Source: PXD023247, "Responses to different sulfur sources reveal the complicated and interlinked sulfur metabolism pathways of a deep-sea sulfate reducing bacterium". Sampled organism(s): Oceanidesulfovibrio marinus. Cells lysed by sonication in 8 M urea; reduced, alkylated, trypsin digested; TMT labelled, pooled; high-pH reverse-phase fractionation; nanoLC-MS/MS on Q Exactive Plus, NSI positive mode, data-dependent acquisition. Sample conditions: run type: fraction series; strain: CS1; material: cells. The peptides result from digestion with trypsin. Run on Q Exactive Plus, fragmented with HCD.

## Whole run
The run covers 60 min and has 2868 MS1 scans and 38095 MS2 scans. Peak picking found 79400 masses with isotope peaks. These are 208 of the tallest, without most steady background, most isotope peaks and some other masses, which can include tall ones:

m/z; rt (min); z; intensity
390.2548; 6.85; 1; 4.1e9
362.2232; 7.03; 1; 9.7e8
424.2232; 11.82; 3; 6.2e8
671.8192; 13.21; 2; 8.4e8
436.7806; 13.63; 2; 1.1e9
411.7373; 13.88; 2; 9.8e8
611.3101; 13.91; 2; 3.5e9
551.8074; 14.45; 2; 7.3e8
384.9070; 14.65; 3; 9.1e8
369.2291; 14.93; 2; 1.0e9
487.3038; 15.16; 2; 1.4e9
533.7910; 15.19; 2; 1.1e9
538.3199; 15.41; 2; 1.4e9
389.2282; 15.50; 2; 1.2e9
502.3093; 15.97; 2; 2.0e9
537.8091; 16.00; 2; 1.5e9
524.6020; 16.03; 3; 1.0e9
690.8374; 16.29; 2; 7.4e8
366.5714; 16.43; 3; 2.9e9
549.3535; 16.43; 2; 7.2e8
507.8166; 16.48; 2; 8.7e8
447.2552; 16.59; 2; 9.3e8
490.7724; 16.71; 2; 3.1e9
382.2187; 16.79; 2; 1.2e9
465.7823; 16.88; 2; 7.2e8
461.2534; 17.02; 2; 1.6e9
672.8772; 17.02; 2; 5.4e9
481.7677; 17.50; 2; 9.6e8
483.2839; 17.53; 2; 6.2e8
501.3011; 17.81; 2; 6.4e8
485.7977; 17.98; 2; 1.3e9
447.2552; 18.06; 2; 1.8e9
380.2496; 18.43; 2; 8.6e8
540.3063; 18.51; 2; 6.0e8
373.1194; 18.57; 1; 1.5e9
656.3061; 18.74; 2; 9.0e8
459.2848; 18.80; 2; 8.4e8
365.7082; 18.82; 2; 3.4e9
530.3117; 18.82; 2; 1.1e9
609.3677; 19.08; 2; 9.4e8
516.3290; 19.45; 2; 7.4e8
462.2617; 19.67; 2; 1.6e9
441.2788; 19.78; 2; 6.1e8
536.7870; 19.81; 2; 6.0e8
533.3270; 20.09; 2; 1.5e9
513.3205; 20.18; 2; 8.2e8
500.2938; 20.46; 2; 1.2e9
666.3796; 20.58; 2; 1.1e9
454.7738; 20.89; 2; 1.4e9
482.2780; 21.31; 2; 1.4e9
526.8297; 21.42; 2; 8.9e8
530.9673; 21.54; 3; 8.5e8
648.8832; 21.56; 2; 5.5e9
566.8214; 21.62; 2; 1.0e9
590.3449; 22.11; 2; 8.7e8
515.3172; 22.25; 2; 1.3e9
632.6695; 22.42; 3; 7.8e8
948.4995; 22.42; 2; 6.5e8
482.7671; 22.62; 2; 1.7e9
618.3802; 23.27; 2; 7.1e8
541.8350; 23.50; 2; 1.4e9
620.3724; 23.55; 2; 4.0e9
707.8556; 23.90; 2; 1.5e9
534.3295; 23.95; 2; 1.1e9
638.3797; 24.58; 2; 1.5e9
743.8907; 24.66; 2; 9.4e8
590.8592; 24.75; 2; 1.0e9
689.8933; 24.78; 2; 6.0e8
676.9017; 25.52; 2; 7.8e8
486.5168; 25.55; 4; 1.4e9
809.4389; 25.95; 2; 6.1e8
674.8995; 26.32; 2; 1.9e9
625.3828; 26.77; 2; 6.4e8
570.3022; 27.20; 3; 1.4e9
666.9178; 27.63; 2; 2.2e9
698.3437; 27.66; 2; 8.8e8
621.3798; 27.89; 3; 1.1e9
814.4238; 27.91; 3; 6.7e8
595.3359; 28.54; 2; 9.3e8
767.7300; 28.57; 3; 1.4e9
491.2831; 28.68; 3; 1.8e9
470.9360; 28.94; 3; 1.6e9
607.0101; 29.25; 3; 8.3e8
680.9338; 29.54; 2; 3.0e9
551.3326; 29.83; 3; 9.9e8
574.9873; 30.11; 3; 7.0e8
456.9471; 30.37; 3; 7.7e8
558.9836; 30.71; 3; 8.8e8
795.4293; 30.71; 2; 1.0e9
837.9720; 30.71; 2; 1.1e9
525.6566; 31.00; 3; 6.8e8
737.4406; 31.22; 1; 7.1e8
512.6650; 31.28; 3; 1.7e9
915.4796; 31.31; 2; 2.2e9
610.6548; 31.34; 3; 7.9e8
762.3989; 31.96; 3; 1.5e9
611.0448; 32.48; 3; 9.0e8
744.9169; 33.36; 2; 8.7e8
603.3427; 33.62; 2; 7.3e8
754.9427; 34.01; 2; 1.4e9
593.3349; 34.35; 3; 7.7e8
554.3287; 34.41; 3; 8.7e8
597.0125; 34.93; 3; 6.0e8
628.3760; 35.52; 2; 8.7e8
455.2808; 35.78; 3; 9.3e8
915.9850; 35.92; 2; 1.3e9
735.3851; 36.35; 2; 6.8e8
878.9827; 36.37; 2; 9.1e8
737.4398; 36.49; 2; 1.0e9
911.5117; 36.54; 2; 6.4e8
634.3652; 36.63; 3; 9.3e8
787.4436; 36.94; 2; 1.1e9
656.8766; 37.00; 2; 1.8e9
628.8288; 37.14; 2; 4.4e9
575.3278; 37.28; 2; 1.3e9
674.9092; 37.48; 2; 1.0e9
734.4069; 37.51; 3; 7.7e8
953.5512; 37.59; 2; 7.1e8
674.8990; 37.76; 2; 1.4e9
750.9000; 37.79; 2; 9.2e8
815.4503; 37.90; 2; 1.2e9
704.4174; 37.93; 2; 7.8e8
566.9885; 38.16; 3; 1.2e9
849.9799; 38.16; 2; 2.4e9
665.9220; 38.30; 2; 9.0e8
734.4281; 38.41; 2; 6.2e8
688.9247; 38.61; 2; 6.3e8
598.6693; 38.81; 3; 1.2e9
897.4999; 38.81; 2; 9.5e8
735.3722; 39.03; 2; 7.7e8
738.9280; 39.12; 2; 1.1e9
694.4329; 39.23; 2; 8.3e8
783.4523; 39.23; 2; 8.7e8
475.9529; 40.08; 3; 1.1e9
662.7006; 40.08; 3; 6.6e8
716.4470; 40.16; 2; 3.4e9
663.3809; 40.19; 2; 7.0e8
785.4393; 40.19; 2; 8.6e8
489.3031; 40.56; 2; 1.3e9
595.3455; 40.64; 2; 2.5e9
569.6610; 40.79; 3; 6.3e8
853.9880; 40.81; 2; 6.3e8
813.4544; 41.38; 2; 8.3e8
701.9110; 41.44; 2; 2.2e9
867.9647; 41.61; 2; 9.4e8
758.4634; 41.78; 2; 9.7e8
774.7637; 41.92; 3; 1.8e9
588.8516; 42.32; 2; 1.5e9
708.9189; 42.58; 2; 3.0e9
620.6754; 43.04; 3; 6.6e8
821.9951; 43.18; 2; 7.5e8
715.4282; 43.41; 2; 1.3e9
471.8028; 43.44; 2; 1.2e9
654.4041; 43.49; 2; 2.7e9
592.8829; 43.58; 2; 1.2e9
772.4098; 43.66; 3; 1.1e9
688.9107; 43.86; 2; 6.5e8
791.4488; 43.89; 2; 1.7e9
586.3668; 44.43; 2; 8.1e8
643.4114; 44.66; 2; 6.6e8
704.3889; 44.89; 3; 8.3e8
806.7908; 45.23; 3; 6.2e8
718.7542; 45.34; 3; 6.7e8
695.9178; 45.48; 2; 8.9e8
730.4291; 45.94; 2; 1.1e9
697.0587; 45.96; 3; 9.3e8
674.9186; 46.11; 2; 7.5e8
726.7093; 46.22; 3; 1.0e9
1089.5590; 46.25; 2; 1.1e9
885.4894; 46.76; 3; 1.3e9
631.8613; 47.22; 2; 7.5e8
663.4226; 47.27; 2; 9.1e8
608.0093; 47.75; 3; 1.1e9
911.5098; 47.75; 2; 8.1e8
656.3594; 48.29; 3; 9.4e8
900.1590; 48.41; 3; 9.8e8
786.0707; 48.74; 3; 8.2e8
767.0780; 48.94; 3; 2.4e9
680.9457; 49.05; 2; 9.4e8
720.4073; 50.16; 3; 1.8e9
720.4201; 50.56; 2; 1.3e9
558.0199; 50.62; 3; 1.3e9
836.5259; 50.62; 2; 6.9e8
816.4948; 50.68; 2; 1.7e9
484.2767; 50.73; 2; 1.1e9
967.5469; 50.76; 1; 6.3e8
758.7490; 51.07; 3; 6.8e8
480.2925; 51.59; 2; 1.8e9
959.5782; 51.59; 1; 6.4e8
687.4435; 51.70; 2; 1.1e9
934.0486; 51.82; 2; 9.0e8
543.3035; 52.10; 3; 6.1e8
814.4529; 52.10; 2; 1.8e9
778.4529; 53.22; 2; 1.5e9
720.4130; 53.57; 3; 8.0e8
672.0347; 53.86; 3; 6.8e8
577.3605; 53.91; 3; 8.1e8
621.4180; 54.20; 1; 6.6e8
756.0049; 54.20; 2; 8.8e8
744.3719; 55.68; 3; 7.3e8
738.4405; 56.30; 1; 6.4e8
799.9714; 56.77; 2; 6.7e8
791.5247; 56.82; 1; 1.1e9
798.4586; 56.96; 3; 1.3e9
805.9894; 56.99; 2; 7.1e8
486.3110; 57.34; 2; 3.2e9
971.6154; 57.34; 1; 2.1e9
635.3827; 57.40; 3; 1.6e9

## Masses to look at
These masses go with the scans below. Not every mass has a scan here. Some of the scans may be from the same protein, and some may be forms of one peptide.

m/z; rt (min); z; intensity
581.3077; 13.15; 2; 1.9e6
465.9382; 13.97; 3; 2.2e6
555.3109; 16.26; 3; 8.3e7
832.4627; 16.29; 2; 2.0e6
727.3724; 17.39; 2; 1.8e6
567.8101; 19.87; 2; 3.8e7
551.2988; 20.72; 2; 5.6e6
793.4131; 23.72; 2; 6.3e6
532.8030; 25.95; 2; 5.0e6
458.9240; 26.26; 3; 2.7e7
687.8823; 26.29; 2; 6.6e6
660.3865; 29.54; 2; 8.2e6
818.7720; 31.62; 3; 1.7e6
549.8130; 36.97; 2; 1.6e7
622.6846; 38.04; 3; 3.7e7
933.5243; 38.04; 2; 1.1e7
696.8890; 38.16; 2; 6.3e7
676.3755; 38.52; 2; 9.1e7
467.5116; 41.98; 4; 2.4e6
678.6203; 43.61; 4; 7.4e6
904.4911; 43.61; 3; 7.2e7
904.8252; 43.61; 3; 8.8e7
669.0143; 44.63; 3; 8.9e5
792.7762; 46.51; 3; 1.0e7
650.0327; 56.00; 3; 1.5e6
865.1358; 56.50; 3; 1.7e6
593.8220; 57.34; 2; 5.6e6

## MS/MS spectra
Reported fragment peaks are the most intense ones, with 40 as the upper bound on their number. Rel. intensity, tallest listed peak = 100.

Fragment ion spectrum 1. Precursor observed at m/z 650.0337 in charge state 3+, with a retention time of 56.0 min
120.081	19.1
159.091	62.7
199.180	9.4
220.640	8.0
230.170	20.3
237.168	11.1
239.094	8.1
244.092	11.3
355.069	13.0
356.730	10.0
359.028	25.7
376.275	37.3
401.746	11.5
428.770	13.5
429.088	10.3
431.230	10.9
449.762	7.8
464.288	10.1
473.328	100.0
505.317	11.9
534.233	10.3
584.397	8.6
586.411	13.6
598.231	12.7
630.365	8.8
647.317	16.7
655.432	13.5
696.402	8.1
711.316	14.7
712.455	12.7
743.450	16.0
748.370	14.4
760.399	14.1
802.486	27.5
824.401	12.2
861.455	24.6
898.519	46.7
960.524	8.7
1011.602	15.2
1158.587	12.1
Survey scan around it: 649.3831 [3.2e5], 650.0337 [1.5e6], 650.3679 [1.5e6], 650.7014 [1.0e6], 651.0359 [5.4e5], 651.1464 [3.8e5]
Fragment ions: [(598.231, "y4+"), (711.316, "y5+ +L"), (824.401, "y6+ +I"), (584.397, "b4+"), (655.432, "b5+ +A"), (712.455, "b6+ +G"), (898.519, "b8+ +AD"), (1011.602, "b9+ +L"), (534.233, "y4-CH4SO+"), (647.317, "y5-CH4SO+"), (760.399, "y6-CH4SO+"), (230.170, "cleaved tag")]
Best hit: [+229.1629]-ILAGAGADLLILEM[+15.9949]M[+15.9949]R (99%)
Probable co-eluting peptide: [+229.1629]-EYPELVESWLPK[+229.1629] (3+, m/z 650.03): y1+ 376.275, y2+ 473.328, y3+ 586.411, b4+ 748.370, b5+ 861.455, b6+ 960.524

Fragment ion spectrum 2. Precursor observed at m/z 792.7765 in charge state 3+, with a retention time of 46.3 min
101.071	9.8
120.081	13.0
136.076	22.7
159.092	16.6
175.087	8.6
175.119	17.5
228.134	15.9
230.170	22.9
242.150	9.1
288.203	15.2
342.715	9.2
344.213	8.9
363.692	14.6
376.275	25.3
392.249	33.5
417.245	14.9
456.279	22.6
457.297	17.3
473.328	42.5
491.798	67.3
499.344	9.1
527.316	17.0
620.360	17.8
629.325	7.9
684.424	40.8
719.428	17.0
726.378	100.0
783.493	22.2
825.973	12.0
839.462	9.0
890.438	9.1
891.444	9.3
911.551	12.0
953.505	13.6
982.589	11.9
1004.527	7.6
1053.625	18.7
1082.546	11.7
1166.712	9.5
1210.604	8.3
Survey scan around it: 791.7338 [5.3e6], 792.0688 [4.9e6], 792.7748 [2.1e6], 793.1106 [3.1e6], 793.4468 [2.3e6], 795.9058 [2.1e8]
Fragment ions: [(175.119, "y1+ +R"), (288.203, "y2+ +L"), (417.245, "y3+ +E"), (629.325, "y5+ +PD"), (726.378, "y6+ +P"), (363.692, "y6++"), (839.462, "y7+ +L"), (953.505, "y8+ +N"), (1082.546, "y9+ +E"), (1210.604, "y10+ +Q"), (499.344, "b3+ +[+229.1629]-VVA"), (684.424, "b5+ +GQ"), (783.493, "b6+ +V"), (911.551, "b7+ +Q"), (982.589, "b8+ +A"), (1053.625, "b9+ +A"), (1166.712, "b10+ +L"), (228.134, "int QV"), (242.150, "int LQ"), (101.071, "Imm-Q"), (230.170, "cleaved tag")]
Best hit: [+229.1629]-VVAGQVQAALQENLPPDELR (99%)

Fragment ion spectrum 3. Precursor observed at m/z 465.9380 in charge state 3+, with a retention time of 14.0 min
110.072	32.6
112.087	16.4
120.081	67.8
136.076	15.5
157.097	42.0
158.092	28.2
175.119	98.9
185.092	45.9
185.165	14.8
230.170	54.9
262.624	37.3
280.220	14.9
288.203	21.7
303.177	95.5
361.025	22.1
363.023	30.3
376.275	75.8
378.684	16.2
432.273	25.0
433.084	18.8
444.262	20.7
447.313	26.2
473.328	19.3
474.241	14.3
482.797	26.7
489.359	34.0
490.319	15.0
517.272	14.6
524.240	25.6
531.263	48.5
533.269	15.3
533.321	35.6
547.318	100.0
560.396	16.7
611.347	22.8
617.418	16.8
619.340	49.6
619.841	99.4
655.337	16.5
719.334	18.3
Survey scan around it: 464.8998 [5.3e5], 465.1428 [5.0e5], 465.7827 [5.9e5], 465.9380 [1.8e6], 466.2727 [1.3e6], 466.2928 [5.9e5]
Fragment ions: [(175.119, "y1+ +R"), (303.177, "y2+ +Q"), (533.269, "y4+ +TE"), (432.273, "b3++ +[+229.1629]-K[+229.1629]FE"), (482.797, "b4++ +T"), (547.318, "b5++ +E"), (611.347, "b6++ +Q"), (158.092, "y1-NH3+"), (112.087, "Imm-R-NH3"), (120.081, "Imm-F"), (230.170, "cleaved tag")]
Best hit: [+229.1629]-K[+229.1629]FETEQR (95%)

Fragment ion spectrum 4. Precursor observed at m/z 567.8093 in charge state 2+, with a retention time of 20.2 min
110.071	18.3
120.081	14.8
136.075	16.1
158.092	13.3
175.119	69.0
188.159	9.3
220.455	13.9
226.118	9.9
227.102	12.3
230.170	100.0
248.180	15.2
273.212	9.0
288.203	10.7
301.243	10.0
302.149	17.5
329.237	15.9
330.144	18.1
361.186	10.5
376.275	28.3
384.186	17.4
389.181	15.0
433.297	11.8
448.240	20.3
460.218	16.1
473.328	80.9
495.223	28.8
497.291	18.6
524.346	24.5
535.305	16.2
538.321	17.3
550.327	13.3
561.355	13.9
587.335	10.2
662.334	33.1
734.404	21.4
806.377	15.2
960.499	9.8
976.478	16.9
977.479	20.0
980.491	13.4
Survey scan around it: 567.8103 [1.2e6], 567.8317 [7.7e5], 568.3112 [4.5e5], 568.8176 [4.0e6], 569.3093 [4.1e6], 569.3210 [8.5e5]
Fragment ions: [(175.119, "y1+ +R"), (806.377, "y8+"), (329.237, "b1+ +[+229.1629]-V"), (587.335, "b5+"), (734.404, "b6+ +F"), (960.499, "b8+ +PE"), (158.092, "y1-NH3+"), (384.186, "y3-NH3+"), (301.243, "a1+"), (389.181, "int GSFP"), (120.081, "Imm-F"), (230.170, "cleaved tag")]
Best hit: [+229.1629]-VGGGSFPER (95%)

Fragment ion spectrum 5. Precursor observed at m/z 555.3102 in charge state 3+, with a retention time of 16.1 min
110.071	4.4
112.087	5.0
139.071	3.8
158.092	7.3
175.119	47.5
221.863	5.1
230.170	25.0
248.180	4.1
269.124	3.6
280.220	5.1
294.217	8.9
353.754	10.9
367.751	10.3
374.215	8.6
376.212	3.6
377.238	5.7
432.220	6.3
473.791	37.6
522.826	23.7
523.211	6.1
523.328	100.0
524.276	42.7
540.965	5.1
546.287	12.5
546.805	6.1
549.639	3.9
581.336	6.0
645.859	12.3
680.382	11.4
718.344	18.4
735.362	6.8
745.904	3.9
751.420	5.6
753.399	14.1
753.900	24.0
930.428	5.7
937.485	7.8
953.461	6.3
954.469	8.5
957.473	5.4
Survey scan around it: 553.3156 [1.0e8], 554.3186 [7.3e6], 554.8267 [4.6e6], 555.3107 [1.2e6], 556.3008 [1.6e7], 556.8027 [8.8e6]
Fragment ions: [(175.119, "y1+ +R"), (374.215, "y3+ +AQ"), (718.344, "y6+ +SQE"), (930.428, "y8+ +PD"), (294.217, "b1++ +[+229.1629]-K[+229.1629]"), (367.751, "b2++ +F"), (473.791, "b4++ +PD"), (581.336, "b6++ +SQ"), (645.859, "b7++ +E"), (158.092, "y1-NH3+"), (549.639, "precursor-NH3+++"), (112.087, "Imm-R-NH3"), (230.170, "cleaved tag")]
Best hit: [+229.1629]-K[+229.1629]FPDSQEAQR (99%)

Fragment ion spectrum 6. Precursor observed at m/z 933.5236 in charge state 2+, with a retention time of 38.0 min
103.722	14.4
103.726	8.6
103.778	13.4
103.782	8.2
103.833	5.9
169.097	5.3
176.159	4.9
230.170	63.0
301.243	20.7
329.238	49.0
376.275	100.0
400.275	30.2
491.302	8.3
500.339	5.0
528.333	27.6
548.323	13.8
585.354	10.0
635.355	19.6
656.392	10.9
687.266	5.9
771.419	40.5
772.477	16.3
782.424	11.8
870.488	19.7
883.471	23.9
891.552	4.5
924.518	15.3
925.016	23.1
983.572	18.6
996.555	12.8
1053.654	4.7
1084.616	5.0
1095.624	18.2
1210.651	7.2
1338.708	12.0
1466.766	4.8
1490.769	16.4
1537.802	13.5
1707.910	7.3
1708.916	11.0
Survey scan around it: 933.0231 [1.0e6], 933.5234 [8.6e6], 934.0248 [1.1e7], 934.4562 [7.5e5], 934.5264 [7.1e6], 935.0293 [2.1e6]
Fragment ions: [(376.275, "y1+ +K[+229.1629]"), (491.302, "y2+ +D"), (548.323, "y3+ +G"), (635.355, "y4+ +S"), (782.424, "y5+ +F"), (883.471, "y6+ +T"), (996.555, "y7+ +I"), (1095.624, "y8+ +V"), (1210.651, "y9+ +D"), (1338.708, "y11+ +GA"), (1466.766, "y12+ +Q"), (1537.802, "y13+ +A"), (329.238, "b1+ +[+229.1629]-V"), (400.275, "b2+ +A"), (528.333, "b3+ +Q"), (585.354, "b4+ +G"), (656.392, "b5+ +A"), (771.419, "b6+ +D"), (870.488, "b7+ +V"), (983.572, "b8+ +I"), (1084.616, "b9+ +T"), (1490.769, "b13+"), (301.243, "a1+"), (500.339, "a3+"), (924.518, "precursor-H2O++"), (925.016, "precursor-NH3++"), (230.170, "cleaved tag")]
Best hit: [+229.1629]-VAQGADVITFSGDK[+229.1629] (99%)

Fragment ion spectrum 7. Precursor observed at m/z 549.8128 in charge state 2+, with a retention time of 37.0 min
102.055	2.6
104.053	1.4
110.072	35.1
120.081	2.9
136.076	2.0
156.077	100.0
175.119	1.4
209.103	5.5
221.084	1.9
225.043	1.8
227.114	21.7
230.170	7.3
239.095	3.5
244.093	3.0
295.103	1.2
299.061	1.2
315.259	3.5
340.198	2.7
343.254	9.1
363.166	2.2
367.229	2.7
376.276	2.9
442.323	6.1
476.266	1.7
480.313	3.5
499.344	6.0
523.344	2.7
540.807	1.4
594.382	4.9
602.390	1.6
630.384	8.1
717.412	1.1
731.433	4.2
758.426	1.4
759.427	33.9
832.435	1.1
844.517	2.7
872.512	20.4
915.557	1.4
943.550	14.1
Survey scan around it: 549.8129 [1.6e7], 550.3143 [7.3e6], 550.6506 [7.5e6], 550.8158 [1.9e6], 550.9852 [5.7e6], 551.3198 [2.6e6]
Fragment ions: [(156.077, "y1+ +H"), (227.114, "y2+ +A"), (340.198, "y3+ +L"), (343.254, "b1+ +[+229.1629]-I"), (442.323, "b2+ +V"), (499.344, "b3+ +G"), (630.384, "b4+ +M"), (759.427, "b5+ +E"), (872.512, "b6+ +L"), (943.550, "b7+ +A"), (209.103, "y2-H2O+"), (315.259, "a1+"), (602.390, "a4+"), (731.433, "a5+"), (844.517, "a6+"), (915.557, "a7+"), (540.807, "precursor-H2O++"), (102.055, "Imm-E"), (104.053, "Imm-M"), (110.072, "Imm-H"), (230.170, "cleaved tag")]
Best hit: [+229.1629]-IVGMELAH (99%)

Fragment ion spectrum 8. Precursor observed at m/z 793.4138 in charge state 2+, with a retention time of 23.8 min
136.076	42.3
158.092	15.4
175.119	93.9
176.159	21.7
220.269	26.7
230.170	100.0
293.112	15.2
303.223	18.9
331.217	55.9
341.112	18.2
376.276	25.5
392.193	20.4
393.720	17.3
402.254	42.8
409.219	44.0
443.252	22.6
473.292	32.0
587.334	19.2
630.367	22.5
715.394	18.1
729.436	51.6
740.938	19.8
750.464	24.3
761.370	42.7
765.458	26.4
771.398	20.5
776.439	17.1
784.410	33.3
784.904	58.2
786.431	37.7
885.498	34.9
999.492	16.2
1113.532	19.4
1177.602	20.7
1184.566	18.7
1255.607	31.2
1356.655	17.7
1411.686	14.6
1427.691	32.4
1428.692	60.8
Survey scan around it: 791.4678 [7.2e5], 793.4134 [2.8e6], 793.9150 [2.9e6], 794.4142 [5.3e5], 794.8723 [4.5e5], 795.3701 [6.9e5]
Fragment ions: [(175.119, "y1+ +R"), (409.219, "y3+ +YA"), (999.492, "y9+"), (1113.532, "y10+ +N"), (1184.566, "y11+ +A"), (1255.607, "y12+ +A"), (331.217, "b1+ +[+229.1629]-T"), (402.254, "b2+ +A"), (473.292, "b3+ +A"), (587.334, "b4+ +N"), (715.394, "b6+ +GA"), (786.431, "b7+ +A"), (885.498, "b8+ +V"), (1177.602, "b10+ +YE"), (158.092, "y1-NH3+"), (392.193, "y3-NH3+"), (303.223, "a1+"), (784.410, "precursor-H2O++"), (784.904, "precursor-NH3++"), (293.112, "int YE"), (136.076, "Imm-Y"), (230.170, "cleaved tag")]
Best hit: [+229.1629]-TAANGAAVYEYAR (99%)

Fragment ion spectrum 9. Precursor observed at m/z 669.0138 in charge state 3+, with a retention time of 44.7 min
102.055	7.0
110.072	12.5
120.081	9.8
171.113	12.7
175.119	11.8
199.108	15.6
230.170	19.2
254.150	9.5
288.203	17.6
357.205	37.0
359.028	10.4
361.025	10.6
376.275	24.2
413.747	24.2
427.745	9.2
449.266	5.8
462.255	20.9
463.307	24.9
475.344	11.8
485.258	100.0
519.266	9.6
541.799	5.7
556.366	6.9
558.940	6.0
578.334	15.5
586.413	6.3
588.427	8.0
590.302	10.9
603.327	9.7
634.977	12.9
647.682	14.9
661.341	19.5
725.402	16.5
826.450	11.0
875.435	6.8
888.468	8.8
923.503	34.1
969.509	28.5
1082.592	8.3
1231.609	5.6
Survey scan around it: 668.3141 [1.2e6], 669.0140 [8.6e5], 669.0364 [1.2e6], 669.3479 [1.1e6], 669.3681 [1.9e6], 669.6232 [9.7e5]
Fragment ions: [(175.119, "y1+ +R"), (519.266, "y4+ +WTG"), (590.302, "y5+ +A"), (661.341, "y6+ +A"), (888.468, "y9+ +GGI"), (875.435, "b9+"), (1231.609, "b13+"), (102.055, "Imm-E"), (110.072, "Imm-H")]
Best hit: DAGLHPIGNLEGGIAAWTGR (90%)

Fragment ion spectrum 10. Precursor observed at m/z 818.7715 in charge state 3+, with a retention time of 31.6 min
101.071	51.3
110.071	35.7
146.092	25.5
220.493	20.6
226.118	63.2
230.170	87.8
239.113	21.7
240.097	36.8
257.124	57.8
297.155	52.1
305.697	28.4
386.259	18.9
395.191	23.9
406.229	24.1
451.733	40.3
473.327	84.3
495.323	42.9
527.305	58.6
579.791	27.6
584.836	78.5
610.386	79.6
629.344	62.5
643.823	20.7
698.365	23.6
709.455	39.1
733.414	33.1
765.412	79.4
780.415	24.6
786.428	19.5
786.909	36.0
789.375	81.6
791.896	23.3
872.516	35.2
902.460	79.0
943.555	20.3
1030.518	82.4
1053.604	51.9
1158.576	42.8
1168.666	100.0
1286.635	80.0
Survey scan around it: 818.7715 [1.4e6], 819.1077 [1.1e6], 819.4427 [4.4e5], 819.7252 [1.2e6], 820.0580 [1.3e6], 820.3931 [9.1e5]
Fragment ions: [(473.327, "y2+ +K[+229.1629]P"), (610.386, "y3+ +H"), (305.697, "y3++"), (709.455, "y4+ +V"), (872.516, "y5+ +Y"), (943.555, "y6+ +A"), (1168.666, "y8+ +PQ"), (584.836, "y8++"), (629.344, "b4+"), (789.375, "b5+ +C[+57.0215]"), (902.460, "b6+ +L"), (1030.518, "b7+ +Q"), (1158.576, "b8+ +Q"), (1286.635, "b9+ +Q"), (226.118, "int QP"), (257.124, "int QQ"), (297.155, "int PQA"), (495.323, "int HK[+229.1629]"), (101.071, "Imm-Q"), (110.071, "Imm-H"), (230.170, "cleaved tag")]
Best hit: [+229.1629]-GNLDC[+57.0215]LQQQPQAYVHK[+229.1629]P (99%)

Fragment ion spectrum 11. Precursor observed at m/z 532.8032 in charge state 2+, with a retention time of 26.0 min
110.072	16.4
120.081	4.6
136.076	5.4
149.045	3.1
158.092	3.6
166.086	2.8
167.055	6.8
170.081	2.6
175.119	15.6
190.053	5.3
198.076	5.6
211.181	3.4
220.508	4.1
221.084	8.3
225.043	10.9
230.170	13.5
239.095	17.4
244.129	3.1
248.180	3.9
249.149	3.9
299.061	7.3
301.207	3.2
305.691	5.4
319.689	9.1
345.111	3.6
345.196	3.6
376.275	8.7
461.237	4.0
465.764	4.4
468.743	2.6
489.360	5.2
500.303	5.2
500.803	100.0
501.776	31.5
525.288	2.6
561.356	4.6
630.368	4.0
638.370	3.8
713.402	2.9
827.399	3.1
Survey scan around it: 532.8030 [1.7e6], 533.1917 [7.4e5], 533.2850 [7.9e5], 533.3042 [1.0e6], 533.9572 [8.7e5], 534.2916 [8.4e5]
Fragment ions: [(175.119, "y1+ +R"), (345.196, "b1+ +[+229.1629]-D"), (630.368, "b4+ +LTA"), (158.092, "y1-NH3+"), (713.402, "b5-CH4SO+"), (500.803, "precursor-CH4SO++"), (230.170, "cleaved tag")]
Best hit: [+229.1629]-DLTAM[+15.9949]LR (90%)

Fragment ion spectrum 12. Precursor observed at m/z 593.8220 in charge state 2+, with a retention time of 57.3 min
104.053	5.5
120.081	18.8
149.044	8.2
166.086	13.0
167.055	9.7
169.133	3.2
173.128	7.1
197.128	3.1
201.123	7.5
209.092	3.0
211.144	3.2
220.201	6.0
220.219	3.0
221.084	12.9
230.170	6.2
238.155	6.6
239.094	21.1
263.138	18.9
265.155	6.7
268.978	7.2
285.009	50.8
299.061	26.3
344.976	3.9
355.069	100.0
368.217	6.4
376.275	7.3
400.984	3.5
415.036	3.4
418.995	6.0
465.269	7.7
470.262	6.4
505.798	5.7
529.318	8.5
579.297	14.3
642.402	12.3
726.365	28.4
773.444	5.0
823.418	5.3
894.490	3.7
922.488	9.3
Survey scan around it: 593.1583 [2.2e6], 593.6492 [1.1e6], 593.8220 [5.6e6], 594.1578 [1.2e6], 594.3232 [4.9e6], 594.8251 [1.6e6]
Fragment ions: [(166.086, "y1+ +F"), (265.155, "y2+ +V"), (579.297, "b3+ +[+229.1629]-AYD"), (726.365, "b4+ +F"), (823.418, "b5+ +P"), (922.488, "b6+ +V"), (894.490, "a6+"), (120.081, "Imm-F"), (230.170, "cleaved tag")]
Best hit: [+229.1629]-AYDFPVVF (98%)

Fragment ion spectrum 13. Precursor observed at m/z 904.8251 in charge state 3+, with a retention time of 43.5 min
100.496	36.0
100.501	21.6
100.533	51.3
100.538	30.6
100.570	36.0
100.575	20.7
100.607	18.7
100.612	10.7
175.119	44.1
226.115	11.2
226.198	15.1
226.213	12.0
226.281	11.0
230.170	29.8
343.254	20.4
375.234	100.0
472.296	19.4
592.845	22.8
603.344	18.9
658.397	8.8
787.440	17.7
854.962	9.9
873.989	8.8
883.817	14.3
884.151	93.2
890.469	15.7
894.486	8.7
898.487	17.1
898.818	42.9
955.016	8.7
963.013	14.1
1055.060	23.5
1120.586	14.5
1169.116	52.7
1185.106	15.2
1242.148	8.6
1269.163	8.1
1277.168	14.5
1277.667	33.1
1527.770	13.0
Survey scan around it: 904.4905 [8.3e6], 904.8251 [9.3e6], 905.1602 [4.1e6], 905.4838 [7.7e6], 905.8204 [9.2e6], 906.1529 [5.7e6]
Fragment ions: [(175.119, "y1+ +R"), (375.234, "y3+ +SI"), (603.344, "y5+ +LD"), (1527.770, "y14+"), (963.013, "y17++ +QIR"), (1120.586, "y20++ +SVE"), (1185.106, "y21++ +E"), (343.254, "b1+ +[+229.1629]-L"), (472.296, "b2+ +E"), (658.397, "b4+ +SV"), (787.440, "b5+ +E"), (592.845, "b8++ +QIR"), (854.962, "b13++"), (955.016, "b15++ +LS"), (1055.060, "b17++ +AE"), (1169.116, "b19++ +LD"), (1269.163, "b21++ +SI"), (898.487, "precursor-H2O+++"), (898.818, "precursor-NH3+++"), (230.170, "cleaved tag")]
Best hit: [+229.1629]-LESVEQIRPNQANLSAELDSIR via the M+1 peak (99%)

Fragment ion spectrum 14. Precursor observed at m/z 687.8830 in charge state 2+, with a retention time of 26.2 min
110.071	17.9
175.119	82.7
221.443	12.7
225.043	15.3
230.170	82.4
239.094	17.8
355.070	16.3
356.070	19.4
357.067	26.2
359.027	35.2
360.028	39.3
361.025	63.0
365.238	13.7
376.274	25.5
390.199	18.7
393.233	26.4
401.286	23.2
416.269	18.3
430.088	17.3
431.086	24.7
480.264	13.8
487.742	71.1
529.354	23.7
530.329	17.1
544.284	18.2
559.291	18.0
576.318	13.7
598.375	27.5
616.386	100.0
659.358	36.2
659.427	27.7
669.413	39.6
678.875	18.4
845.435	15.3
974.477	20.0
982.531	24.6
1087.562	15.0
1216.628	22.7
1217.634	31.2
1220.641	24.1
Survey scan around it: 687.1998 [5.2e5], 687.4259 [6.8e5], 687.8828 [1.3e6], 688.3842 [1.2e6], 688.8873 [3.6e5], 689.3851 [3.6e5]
Fragment ions: [(175.119, "y1+ +R"), (401.286, "y3+ +IL"), (530.329, "y4+ +E"), (982.531, "y8+"), (393.233, "b1+ +[+229.1629]-Y"), (480.264, "b2+ +S"), (845.435, "b5+ +HVE"), (974.477, "b6+ +E"), (487.742, "b6++"), (1087.562, "b7+ +I"), (544.284, "b7++"), (365.238, "a1+"), (678.875, "precursor-H2O++"), (110.071, "Imm-H"), (230.170, "cleaved tag")]
Best hit: [+229.1629]-YSHVEEILR (99%)

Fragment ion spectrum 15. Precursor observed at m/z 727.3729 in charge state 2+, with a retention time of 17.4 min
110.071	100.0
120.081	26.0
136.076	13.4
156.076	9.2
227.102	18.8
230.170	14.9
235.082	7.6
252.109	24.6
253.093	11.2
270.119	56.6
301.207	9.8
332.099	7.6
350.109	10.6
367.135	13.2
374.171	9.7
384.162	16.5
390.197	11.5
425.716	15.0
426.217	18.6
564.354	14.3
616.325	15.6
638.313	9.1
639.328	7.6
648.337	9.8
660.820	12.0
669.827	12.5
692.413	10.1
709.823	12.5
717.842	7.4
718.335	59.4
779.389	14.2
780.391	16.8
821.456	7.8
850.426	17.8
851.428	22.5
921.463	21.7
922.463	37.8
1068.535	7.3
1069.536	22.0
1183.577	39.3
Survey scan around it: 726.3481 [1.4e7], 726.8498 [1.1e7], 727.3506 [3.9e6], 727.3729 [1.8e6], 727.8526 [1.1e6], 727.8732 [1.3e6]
Fragment ions: no ion series assigned
Best hit: unassigned

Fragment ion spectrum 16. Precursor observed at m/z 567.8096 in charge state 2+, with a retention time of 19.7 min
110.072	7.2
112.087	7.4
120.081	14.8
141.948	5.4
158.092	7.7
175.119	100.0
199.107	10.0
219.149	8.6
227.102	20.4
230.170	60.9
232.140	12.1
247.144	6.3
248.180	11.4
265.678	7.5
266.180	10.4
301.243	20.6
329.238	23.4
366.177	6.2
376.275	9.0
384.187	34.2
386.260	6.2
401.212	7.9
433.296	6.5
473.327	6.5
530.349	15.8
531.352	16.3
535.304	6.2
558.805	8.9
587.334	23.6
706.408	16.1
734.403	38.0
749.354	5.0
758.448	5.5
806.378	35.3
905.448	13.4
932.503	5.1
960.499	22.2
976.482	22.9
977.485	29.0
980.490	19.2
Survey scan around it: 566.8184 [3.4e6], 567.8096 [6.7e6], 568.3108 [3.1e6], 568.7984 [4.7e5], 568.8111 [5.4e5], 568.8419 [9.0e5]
The same precursor as scan 4. The peaks in common include scan 4's b1+, b5+, b6+, b8+, y1+ and y8+.
Fragment ions: [(175.119, "y1+ +R"), (401.212, "y3+ +PE"), (749.354, "y7+"), (806.378, "y8+ +G"), (329.238, "b1+ +[+229.1629]-V"), (386.260, "b2+ +G"), (587.334, "b5+ +GGS"), (734.403, "b6+ +F"), (960.499, "b8+ +PE"), (158.092, "y1-NH3+"), (384.187, "y3-NH3+"), (366.177, "y7-H2O++"), (301.243, "a1+"), (706.408, "a6+"), (932.503, "a8+"), (558.805, "precursor-H2O++"), (199.107, "int PE-CO"), (227.102, "int PE"), (112.087, "Imm-R-NH3"), (120.081, "Imm-F"), (230.170, "cleaved tag")]
Best hit: [+229.1629]-VGGGSFPER (99%)

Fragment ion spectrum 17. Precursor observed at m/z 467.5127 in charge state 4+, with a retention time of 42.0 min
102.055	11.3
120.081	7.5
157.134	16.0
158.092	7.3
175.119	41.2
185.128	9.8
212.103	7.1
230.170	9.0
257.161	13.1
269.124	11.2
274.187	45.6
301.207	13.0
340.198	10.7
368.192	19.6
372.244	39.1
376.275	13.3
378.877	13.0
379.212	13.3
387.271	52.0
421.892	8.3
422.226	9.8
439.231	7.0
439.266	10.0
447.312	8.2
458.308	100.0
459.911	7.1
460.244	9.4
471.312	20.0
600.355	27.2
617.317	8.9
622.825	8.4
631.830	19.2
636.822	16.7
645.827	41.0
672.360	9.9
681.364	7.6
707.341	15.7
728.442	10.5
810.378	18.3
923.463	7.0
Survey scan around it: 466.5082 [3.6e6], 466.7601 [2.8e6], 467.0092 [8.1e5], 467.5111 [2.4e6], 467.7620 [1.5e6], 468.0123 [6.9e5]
Fragment ions: no ion series assigned
Best hit: unassigned

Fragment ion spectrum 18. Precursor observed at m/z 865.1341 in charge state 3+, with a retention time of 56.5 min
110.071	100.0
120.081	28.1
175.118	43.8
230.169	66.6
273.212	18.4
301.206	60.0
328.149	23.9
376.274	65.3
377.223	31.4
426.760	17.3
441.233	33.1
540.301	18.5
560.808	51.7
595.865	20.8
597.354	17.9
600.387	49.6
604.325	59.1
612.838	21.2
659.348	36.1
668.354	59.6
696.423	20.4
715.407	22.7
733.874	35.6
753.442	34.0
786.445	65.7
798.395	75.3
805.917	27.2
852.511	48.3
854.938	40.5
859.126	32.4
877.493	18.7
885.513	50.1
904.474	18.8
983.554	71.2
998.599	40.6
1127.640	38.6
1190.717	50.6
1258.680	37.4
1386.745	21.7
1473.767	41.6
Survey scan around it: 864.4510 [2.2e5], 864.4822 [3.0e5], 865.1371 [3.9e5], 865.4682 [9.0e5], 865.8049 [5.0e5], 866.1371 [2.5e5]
Fragment ions: [(175.118, "y1+ +R"), (600.387, "y6+"), (715.407, "y7+ +D"), (786.445, "y8+ +A"), (885.513, "y9+ +V"), (998.599, "y10+ +L"), (1127.640, "y11+ +E"), (1258.680, "y12+ +M"), (1386.745, "y13+ +Q"), (1473.767, "y14+ +S"), (805.917, "y15++ +H"), (301.206, "b1+ +[+229.1629]-A"), (597.354, "b4+ +PQA"), (696.423, "b5+ +V"), (753.442, "b6+ +G"), (852.511, "b7+ +V"), (983.554, "b8+ +M"), (560.808, "b9++ +H"), (604.325, "b10++ +S"), (668.354, "b11++ +Q"), (733.874, "b12++ +M"), (798.395, "b13++ +E"), (854.938, "b14++ +L"), (904.474, "b15++ +V"), (659.348, "b11-H2O++"), (273.212, "a1+"), (859.126, "precursor-H2O+++"), (110.071, "Imm-H"), (230.169, "cleaved tag")]
Best hit: [+229.1629]-APQAVGVMHSQMELVADAVAAIR (99%)

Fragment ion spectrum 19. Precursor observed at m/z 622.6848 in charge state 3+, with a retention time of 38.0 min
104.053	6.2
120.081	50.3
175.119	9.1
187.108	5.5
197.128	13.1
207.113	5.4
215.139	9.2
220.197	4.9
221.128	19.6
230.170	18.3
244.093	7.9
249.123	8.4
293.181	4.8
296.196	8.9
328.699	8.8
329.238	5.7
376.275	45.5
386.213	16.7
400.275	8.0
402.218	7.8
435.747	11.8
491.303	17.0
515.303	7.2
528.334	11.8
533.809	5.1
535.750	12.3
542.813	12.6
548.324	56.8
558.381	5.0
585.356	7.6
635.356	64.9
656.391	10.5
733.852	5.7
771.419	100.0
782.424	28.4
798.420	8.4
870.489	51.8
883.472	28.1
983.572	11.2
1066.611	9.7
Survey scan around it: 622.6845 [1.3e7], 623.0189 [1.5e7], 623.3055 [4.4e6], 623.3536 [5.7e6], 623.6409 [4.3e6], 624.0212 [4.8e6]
The same neutral mass as scan 6, at another charge and at about the same time. The peaks in common include that scan's b7+, b8+, y1+, y2+, y3+, y4+, y5+ and y6+.
Fragment ions: [(376.275, "y1+ +K[+229.1629]"), (491.303, "y2+ +D"), (548.324, "y3+ +G"), (635.356, "y4+ +S"), (782.424, "y5+ +F"), (883.472, "y6+ +T"), (329.238, "b1+ +[+229.1629]-V"), (400.275, "b2+ +A"), (528.334, "b3+ +Q"), (585.356, "b4+ +G"), (656.391, "b5+ +A"), (771.419, "b6+ +D"), (870.489, "b7+ +V"), (983.572, "b8+ +I"), (1066.611, "b9-H2O+"), (197.128, "int IT-H2O"), (215.139, "int IT"), (221.128, "int TF-CO"), (244.093, "int GAD"), (249.123, "int TF"), (120.081, "Imm-F"), (230.170, "cleaved tag")]
Best hit: [+229.1629]-VAQGADVITFSGDK[+229.1629] (99%)

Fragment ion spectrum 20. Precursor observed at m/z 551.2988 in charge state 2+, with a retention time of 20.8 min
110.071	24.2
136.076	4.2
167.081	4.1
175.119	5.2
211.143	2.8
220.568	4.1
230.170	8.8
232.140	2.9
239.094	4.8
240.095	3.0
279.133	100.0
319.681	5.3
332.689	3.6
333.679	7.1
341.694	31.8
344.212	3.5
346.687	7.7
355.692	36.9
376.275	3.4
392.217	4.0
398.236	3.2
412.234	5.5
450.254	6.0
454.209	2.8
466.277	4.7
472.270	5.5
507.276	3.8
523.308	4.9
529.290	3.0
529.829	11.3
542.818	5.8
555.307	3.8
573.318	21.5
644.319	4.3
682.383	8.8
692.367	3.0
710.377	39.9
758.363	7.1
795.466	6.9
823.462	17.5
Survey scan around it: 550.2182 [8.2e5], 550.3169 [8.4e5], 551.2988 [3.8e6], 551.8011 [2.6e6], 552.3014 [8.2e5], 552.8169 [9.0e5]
Fragment ions: [(279.133, "y2+ +PY"), (392.217, "y3+ +L"), (344.212, "b1+ +[+229.1629]-N"), (472.270, "b2+ +Q"), (573.318, "b3+ +T"), (710.377, "b4+ +H"), (355.692, "b4++"), (823.462, "b5+ +L"), (412.234, "b5++"), (555.307, "b3-H2O+"), (692.367, "b4-H2O+"), (346.687, "b4-H2O++"), (682.383, "a4+"), (795.466, "a5+"), (211.143, "int LP"), (110.071, "Imm-H"), (136.076, "Imm-Y"), (230.170, "cleaved tag")]
Best hit: [+229.1629]-NQTHLPY (90%)

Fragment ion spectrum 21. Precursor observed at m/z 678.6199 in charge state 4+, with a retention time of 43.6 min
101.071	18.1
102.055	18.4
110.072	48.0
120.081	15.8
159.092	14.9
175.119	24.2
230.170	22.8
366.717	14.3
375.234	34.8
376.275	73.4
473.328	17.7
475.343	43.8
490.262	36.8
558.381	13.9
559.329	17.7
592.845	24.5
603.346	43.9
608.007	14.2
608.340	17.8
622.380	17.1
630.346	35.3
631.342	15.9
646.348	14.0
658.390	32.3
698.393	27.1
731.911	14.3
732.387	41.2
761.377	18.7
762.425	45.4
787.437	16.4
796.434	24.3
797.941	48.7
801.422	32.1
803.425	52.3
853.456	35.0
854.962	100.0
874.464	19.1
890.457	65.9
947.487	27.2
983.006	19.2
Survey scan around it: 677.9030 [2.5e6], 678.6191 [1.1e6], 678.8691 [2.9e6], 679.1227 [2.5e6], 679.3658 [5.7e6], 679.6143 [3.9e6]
Fragment ions: [(175.119, "y1+ +R"), (375.234, "y3+ +SI"), (490.262, "y4+ +D"), (603.346, "y5+ +L"), (732.387, "y6+ +E"), (803.425, "y7+ +A"), (890.457, "y8+ +S"), (559.329, "b3+ +[+229.1629]-LES"), (787.437, "b5+ +VE"), (592.845, "b8++ +QIR"), (698.393, "b10++ +PN"), (762.425, "b11++ +Q"), (797.941, "b12++ +A"), (854.962, "b13++ +N"), (101.071, "Imm-Q"), (102.055, "Imm-E"), (230.170, "cleaved tag")]
Best hit: [+229.1629]-LESVEQIRPNQANLSAELDSIR (99%)

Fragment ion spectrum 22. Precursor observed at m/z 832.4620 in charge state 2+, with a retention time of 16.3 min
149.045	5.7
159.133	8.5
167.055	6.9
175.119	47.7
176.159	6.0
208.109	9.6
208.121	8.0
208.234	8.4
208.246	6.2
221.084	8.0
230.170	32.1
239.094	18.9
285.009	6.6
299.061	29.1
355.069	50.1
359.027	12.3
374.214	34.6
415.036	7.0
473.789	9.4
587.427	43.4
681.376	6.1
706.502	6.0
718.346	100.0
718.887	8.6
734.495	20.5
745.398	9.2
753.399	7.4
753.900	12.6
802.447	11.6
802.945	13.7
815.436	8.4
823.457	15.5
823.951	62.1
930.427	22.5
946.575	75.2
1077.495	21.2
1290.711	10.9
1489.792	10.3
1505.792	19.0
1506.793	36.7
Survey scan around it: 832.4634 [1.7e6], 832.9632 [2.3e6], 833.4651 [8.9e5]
The same neutral mass as scan 5, at another charge and at about the same time. The peaks in common include that scan's y1+, y3+, y6+ and y8+.
Fragment ions: [(175.119, "y1+ +R"), (374.214, "y3+ +AQ"), (718.346, "y6+ +SQE"), (930.427, "y8+ +PD"), (1077.495, "y9+ +F"), (587.427, "b1+ +[+229.1629]-K[+229.1629]"), (734.495, "b2+ +F"), (946.575, "b4+ +PD"), (1290.711, "b7+ +SQE"), (681.376, "b8++ +A"), (1489.792, "b9+ +Q"), (745.398, "b9++"), (706.502, "a2+"), (823.457, "precursor-H2O++"), (823.951, "precursor-NH3++"), (230.170, "cleaved tag")]
Best hit: [+229.1629]-K[+229.1629]FPDSQEAQR (99%)

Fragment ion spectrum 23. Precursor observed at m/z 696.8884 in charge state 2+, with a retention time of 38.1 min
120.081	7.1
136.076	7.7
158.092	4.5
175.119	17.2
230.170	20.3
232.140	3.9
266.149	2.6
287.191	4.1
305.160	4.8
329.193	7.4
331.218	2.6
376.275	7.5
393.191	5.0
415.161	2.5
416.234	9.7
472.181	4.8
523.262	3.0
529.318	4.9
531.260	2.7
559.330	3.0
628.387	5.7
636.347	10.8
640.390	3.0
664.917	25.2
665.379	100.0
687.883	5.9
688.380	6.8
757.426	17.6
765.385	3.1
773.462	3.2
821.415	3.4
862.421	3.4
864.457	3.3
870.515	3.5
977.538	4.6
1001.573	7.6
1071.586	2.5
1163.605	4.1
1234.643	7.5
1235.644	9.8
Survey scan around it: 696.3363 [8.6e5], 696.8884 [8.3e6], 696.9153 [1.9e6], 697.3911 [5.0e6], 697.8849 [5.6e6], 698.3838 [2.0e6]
Fragment ions: [(175.119, "y1+ +R"), (523.262, "y5+"), (636.347, "y6+ +I"), (765.385, "y7+ +E"), (864.457, "y8+ +V"), (977.538, "y9+ +L"), (287.191, "b1+ +[+229.1629]-G"), (416.234, "b2+ +E"), (529.318, "b3+ +L"), (628.387, "b4+ +V"), (757.426, "b5+ +E"), (870.515, "b6+ +I"), (1071.586, "b9+ +GGS"), (158.092, "y1-NH3+"), (305.160, "y2-NH3+"), (687.883, "precursor-H2O++"), (688.380, "precursor-NH3++"), (120.081, "Imm-F"), (230.170, "cleaved tag")]
Best hit: [+229.1629]-GELVEIGGSFR (99%)
Probable co-eluting peptide: [+229.1629]-TVETLLDM[+15.9949]AR (2+, m/z 697.38): y3+ 393.191, b3+ 559.330, b5+ 773.462, b7+ 1001.573

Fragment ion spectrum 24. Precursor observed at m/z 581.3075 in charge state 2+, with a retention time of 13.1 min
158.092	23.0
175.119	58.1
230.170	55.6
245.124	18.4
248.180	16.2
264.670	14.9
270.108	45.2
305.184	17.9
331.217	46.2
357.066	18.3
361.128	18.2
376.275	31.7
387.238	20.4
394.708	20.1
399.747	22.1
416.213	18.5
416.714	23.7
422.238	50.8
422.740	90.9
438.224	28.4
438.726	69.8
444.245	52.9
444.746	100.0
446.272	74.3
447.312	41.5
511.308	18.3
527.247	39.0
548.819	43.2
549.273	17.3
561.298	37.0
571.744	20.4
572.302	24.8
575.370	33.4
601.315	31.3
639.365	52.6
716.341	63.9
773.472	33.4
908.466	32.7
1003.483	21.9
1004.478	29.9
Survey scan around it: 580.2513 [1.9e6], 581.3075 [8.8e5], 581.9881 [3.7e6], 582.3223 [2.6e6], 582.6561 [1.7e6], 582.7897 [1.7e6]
Fragment ions: [(175.119, "y1+ +R"), (446.272, "y4+ +LAS"), (561.298, "y5+ +D"), (601.315, "b4+"), (716.341, "b5+ +D"), (158.092, "y1-NH3+"), (245.124, "y2-NH3+"), (572.302, "precursor-H2O++"), (230.170, "cleaved tag")]
Best hit: [+229.1629]-NAADDLASR (90%)

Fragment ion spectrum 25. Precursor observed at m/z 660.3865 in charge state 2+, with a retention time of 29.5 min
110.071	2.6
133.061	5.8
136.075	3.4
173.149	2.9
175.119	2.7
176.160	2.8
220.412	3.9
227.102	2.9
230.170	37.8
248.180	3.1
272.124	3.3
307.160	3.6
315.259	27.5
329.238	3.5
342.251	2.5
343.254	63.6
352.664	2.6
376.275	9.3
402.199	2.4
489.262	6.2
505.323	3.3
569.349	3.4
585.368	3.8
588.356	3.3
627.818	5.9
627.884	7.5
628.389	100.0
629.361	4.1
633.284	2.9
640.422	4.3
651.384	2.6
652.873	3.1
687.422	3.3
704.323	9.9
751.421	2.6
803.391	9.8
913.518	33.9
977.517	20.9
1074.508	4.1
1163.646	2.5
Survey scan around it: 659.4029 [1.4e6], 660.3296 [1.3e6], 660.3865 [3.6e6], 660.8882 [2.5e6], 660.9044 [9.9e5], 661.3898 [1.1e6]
Fragment ions: [(376.275, "y1+ +K[+229.1629]"), (505.323, "y2+ +E"), (751.421, "y4+ +VM[+15.9949]"), (977.517, "y6+ +PE"), (489.262, "y6++"), (343.254, "b1+ +[+229.1629]-I"), (569.349, "b3+ +PE"), (588.356, "y3-CH4SO+"), (687.422, "y4-CH4SO+"), (913.518, "y6-CH4SO+"), (315.259, "a1+"), (628.389, "precursor-CH4SO++"), (651.384, "precursor-H2O++"), (230.170, "cleaved tag")]
Best hit: [+229.1629]-IPEVM[+15.9949]EK[+229.1629] (95%)

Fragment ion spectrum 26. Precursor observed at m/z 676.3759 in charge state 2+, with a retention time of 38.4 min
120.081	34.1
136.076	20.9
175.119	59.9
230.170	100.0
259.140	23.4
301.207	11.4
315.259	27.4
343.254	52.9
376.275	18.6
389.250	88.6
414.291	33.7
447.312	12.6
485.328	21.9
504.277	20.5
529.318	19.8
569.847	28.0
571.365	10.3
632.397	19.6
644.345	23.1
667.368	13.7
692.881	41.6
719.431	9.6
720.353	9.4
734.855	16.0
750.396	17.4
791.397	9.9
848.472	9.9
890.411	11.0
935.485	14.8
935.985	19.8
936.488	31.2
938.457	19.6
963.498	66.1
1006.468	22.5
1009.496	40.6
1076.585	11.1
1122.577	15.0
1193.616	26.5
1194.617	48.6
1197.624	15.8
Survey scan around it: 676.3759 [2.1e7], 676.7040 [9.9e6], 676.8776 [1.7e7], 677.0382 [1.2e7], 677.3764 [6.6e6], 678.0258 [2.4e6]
Fragment ions: [(175.119, "y1+ +R"), (389.250, "y3+ +IT"), (504.277, "y4+ +D"), (720.353, "y6+ +SE"), (938.457, "y8+ +AF"), (1009.496, "y9+ +A"), (343.254, "b1+ +[+229.1629]-L"), (414.291, "b2+ +A"), (485.328, "b3+ +A"), (632.397, "b4+ +F"), (719.431, "b5+ +S"), (848.472, "b6+ +E"), (963.498, "b7+ +D"), (1076.585, "b8+ +I"), (259.140, "y2-NH3+"), (315.259, "a1+"), (667.368, "precursor-H2O++"), (120.081, "Imm-F"), (230.170, "cleaved tag")]
Best hit: [+229.1629]-LAAFSEDITR (99%)

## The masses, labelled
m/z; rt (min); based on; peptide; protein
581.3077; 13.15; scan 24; [+229.1629]-NAADDLASR; HAMP domain-containing protein (A0ABX6NKK7)
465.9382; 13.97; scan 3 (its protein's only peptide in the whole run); [+229.1629]-K[+229.1629]FETEQR; atpF (rests on one peptide)
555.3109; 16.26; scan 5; [+229.1629]-K[+229.1629]FPDSQEAQR; ygbF
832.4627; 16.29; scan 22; [+229.1629]-K[+229.1629]FPDSQEAQR; ygbF
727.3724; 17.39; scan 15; unknown; -
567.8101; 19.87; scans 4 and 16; [+229.1629]-VGGGSFPER; selA
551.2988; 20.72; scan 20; [+229.1629]-NQTHLPY; HAMP domain-containing protein (A0ABX6NKK7)
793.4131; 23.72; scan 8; [+229.1629]-TAANGAAVYEYAR; HAMP domain-containing protein (A0ABX6NKK7)
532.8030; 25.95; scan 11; [+229.1629]-DLTAM[+15.9949]LR; Sulfurtransferase (A0A6P1ZP91)
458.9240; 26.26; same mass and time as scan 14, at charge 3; [+229.1629]-YSHVEEILR; selA
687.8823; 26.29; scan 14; [+229.1629]-YSHVEEILR; selA
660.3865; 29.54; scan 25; [+229.1629]-IPEVM[+15.9949]EK[+229.1629]; selA
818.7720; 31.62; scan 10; [+229.1629]-GNLDC[+57.0215]LQQQPQAYVHK[+229.1629]P; NAD-dependent epimerase/dehydratase family protein (A0ABX6NAM5)
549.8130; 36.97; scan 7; [+229.1629]-IVGMELAH; Sulfurtransferase (A0A6P1ZP91)
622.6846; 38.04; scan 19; [+229.1629]-VAQGADVITFSGDK[+229.1629]; selA
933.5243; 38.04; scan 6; [+229.1629]-VAQGADVITFSGDK[+229.1629]; selA
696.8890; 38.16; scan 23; [+229.1629]-GELVEIGGSFR; selA
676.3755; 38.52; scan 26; [+229.1629]-LAAFSEDITR; HAMP domain-containing protein (A0ABX6NKK7)
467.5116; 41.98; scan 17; unknown; -
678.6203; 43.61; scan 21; [+229.1629]-LESVEQIRPNQANLSAELDSIR; ygbF
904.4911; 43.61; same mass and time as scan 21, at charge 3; [+229.1629]-LESVEQIRPNQANLSAELDSIR; ygbF
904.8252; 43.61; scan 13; [+229.1629]-LESVEQIRPNQANLSAELDSIR via the M+1 peak; ygbF
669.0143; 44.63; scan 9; DAGLHPIGNLEGGIAAWTGR; Sulfurtransferase (A0A6P1ZP91)
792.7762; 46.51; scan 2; [+229.1629]-VVAGQVQAALQENLPPDELR; HAMP domain-containing protein (A0ABX6NKK7)
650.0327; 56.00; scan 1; [+229.1629]-ILAGAGADLLILEM[+15.9949]M[+15.9949]R; Homocysteine S-methyltransferase family protein (A0A6P1ZD00)
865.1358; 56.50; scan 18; [+229.1629]-APQAVGVMHSQMELVADAVAAIR; Homocysteine S-methyltransferase family protein (A0A6P1ZD00)
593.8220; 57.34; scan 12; [+229.1629]-AYDFPVVF; NAD-dependent epimerase/dehydratase family protein (A0ABX6NAM5)

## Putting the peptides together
- Scans 1 and 18: 2 peptides of Homocysteine S-methyltransferase family protein (DQK91_19640, A0A6P1ZD00). These scans cover residues 157-172 and 227-249 of its 320 residues.
- Scans 2, 8, 20, 24 and 26: 5 peptides of HAMP domain-containing protein (E8L03_18310, A0ABX6NKK7). These scans cover residues 64-70, 92-111, 174-186, 403-412 and 500-508 of its 767 residues.
- Scans 4, 6, 14, 16, 19, 23 and 25: 5 peptides of L-seryl-tRNA(Sec) selenium transferase (selA, A0ABX6NFL0). These scans cover residues 132-140, 176-193, 283-296 and 395-403 of its 470 residues.
- Scans 5, 13, 21 and 22: 2 peptides of Tol-pal system protein YbgF (ygbF, A0A6P1ZIG2). These scans cover residues 41-62 and 253-262 of its 271 residues.
- Scans 7, 9 and 11: 3 peptides of Sulfurtransferase (DQK91_03930, A0A6P1ZP91). These scans cover residues 90-109, 125-131 and 166-173 of its 313 residues.
- Scans 10 and 12: 2 peptides of NAD-dependent epimerase/dehydratase family protein (E8L03_01280, A0ABX6NAM5). These scans cover residues 170-177 and 316-332 of its 332 residues.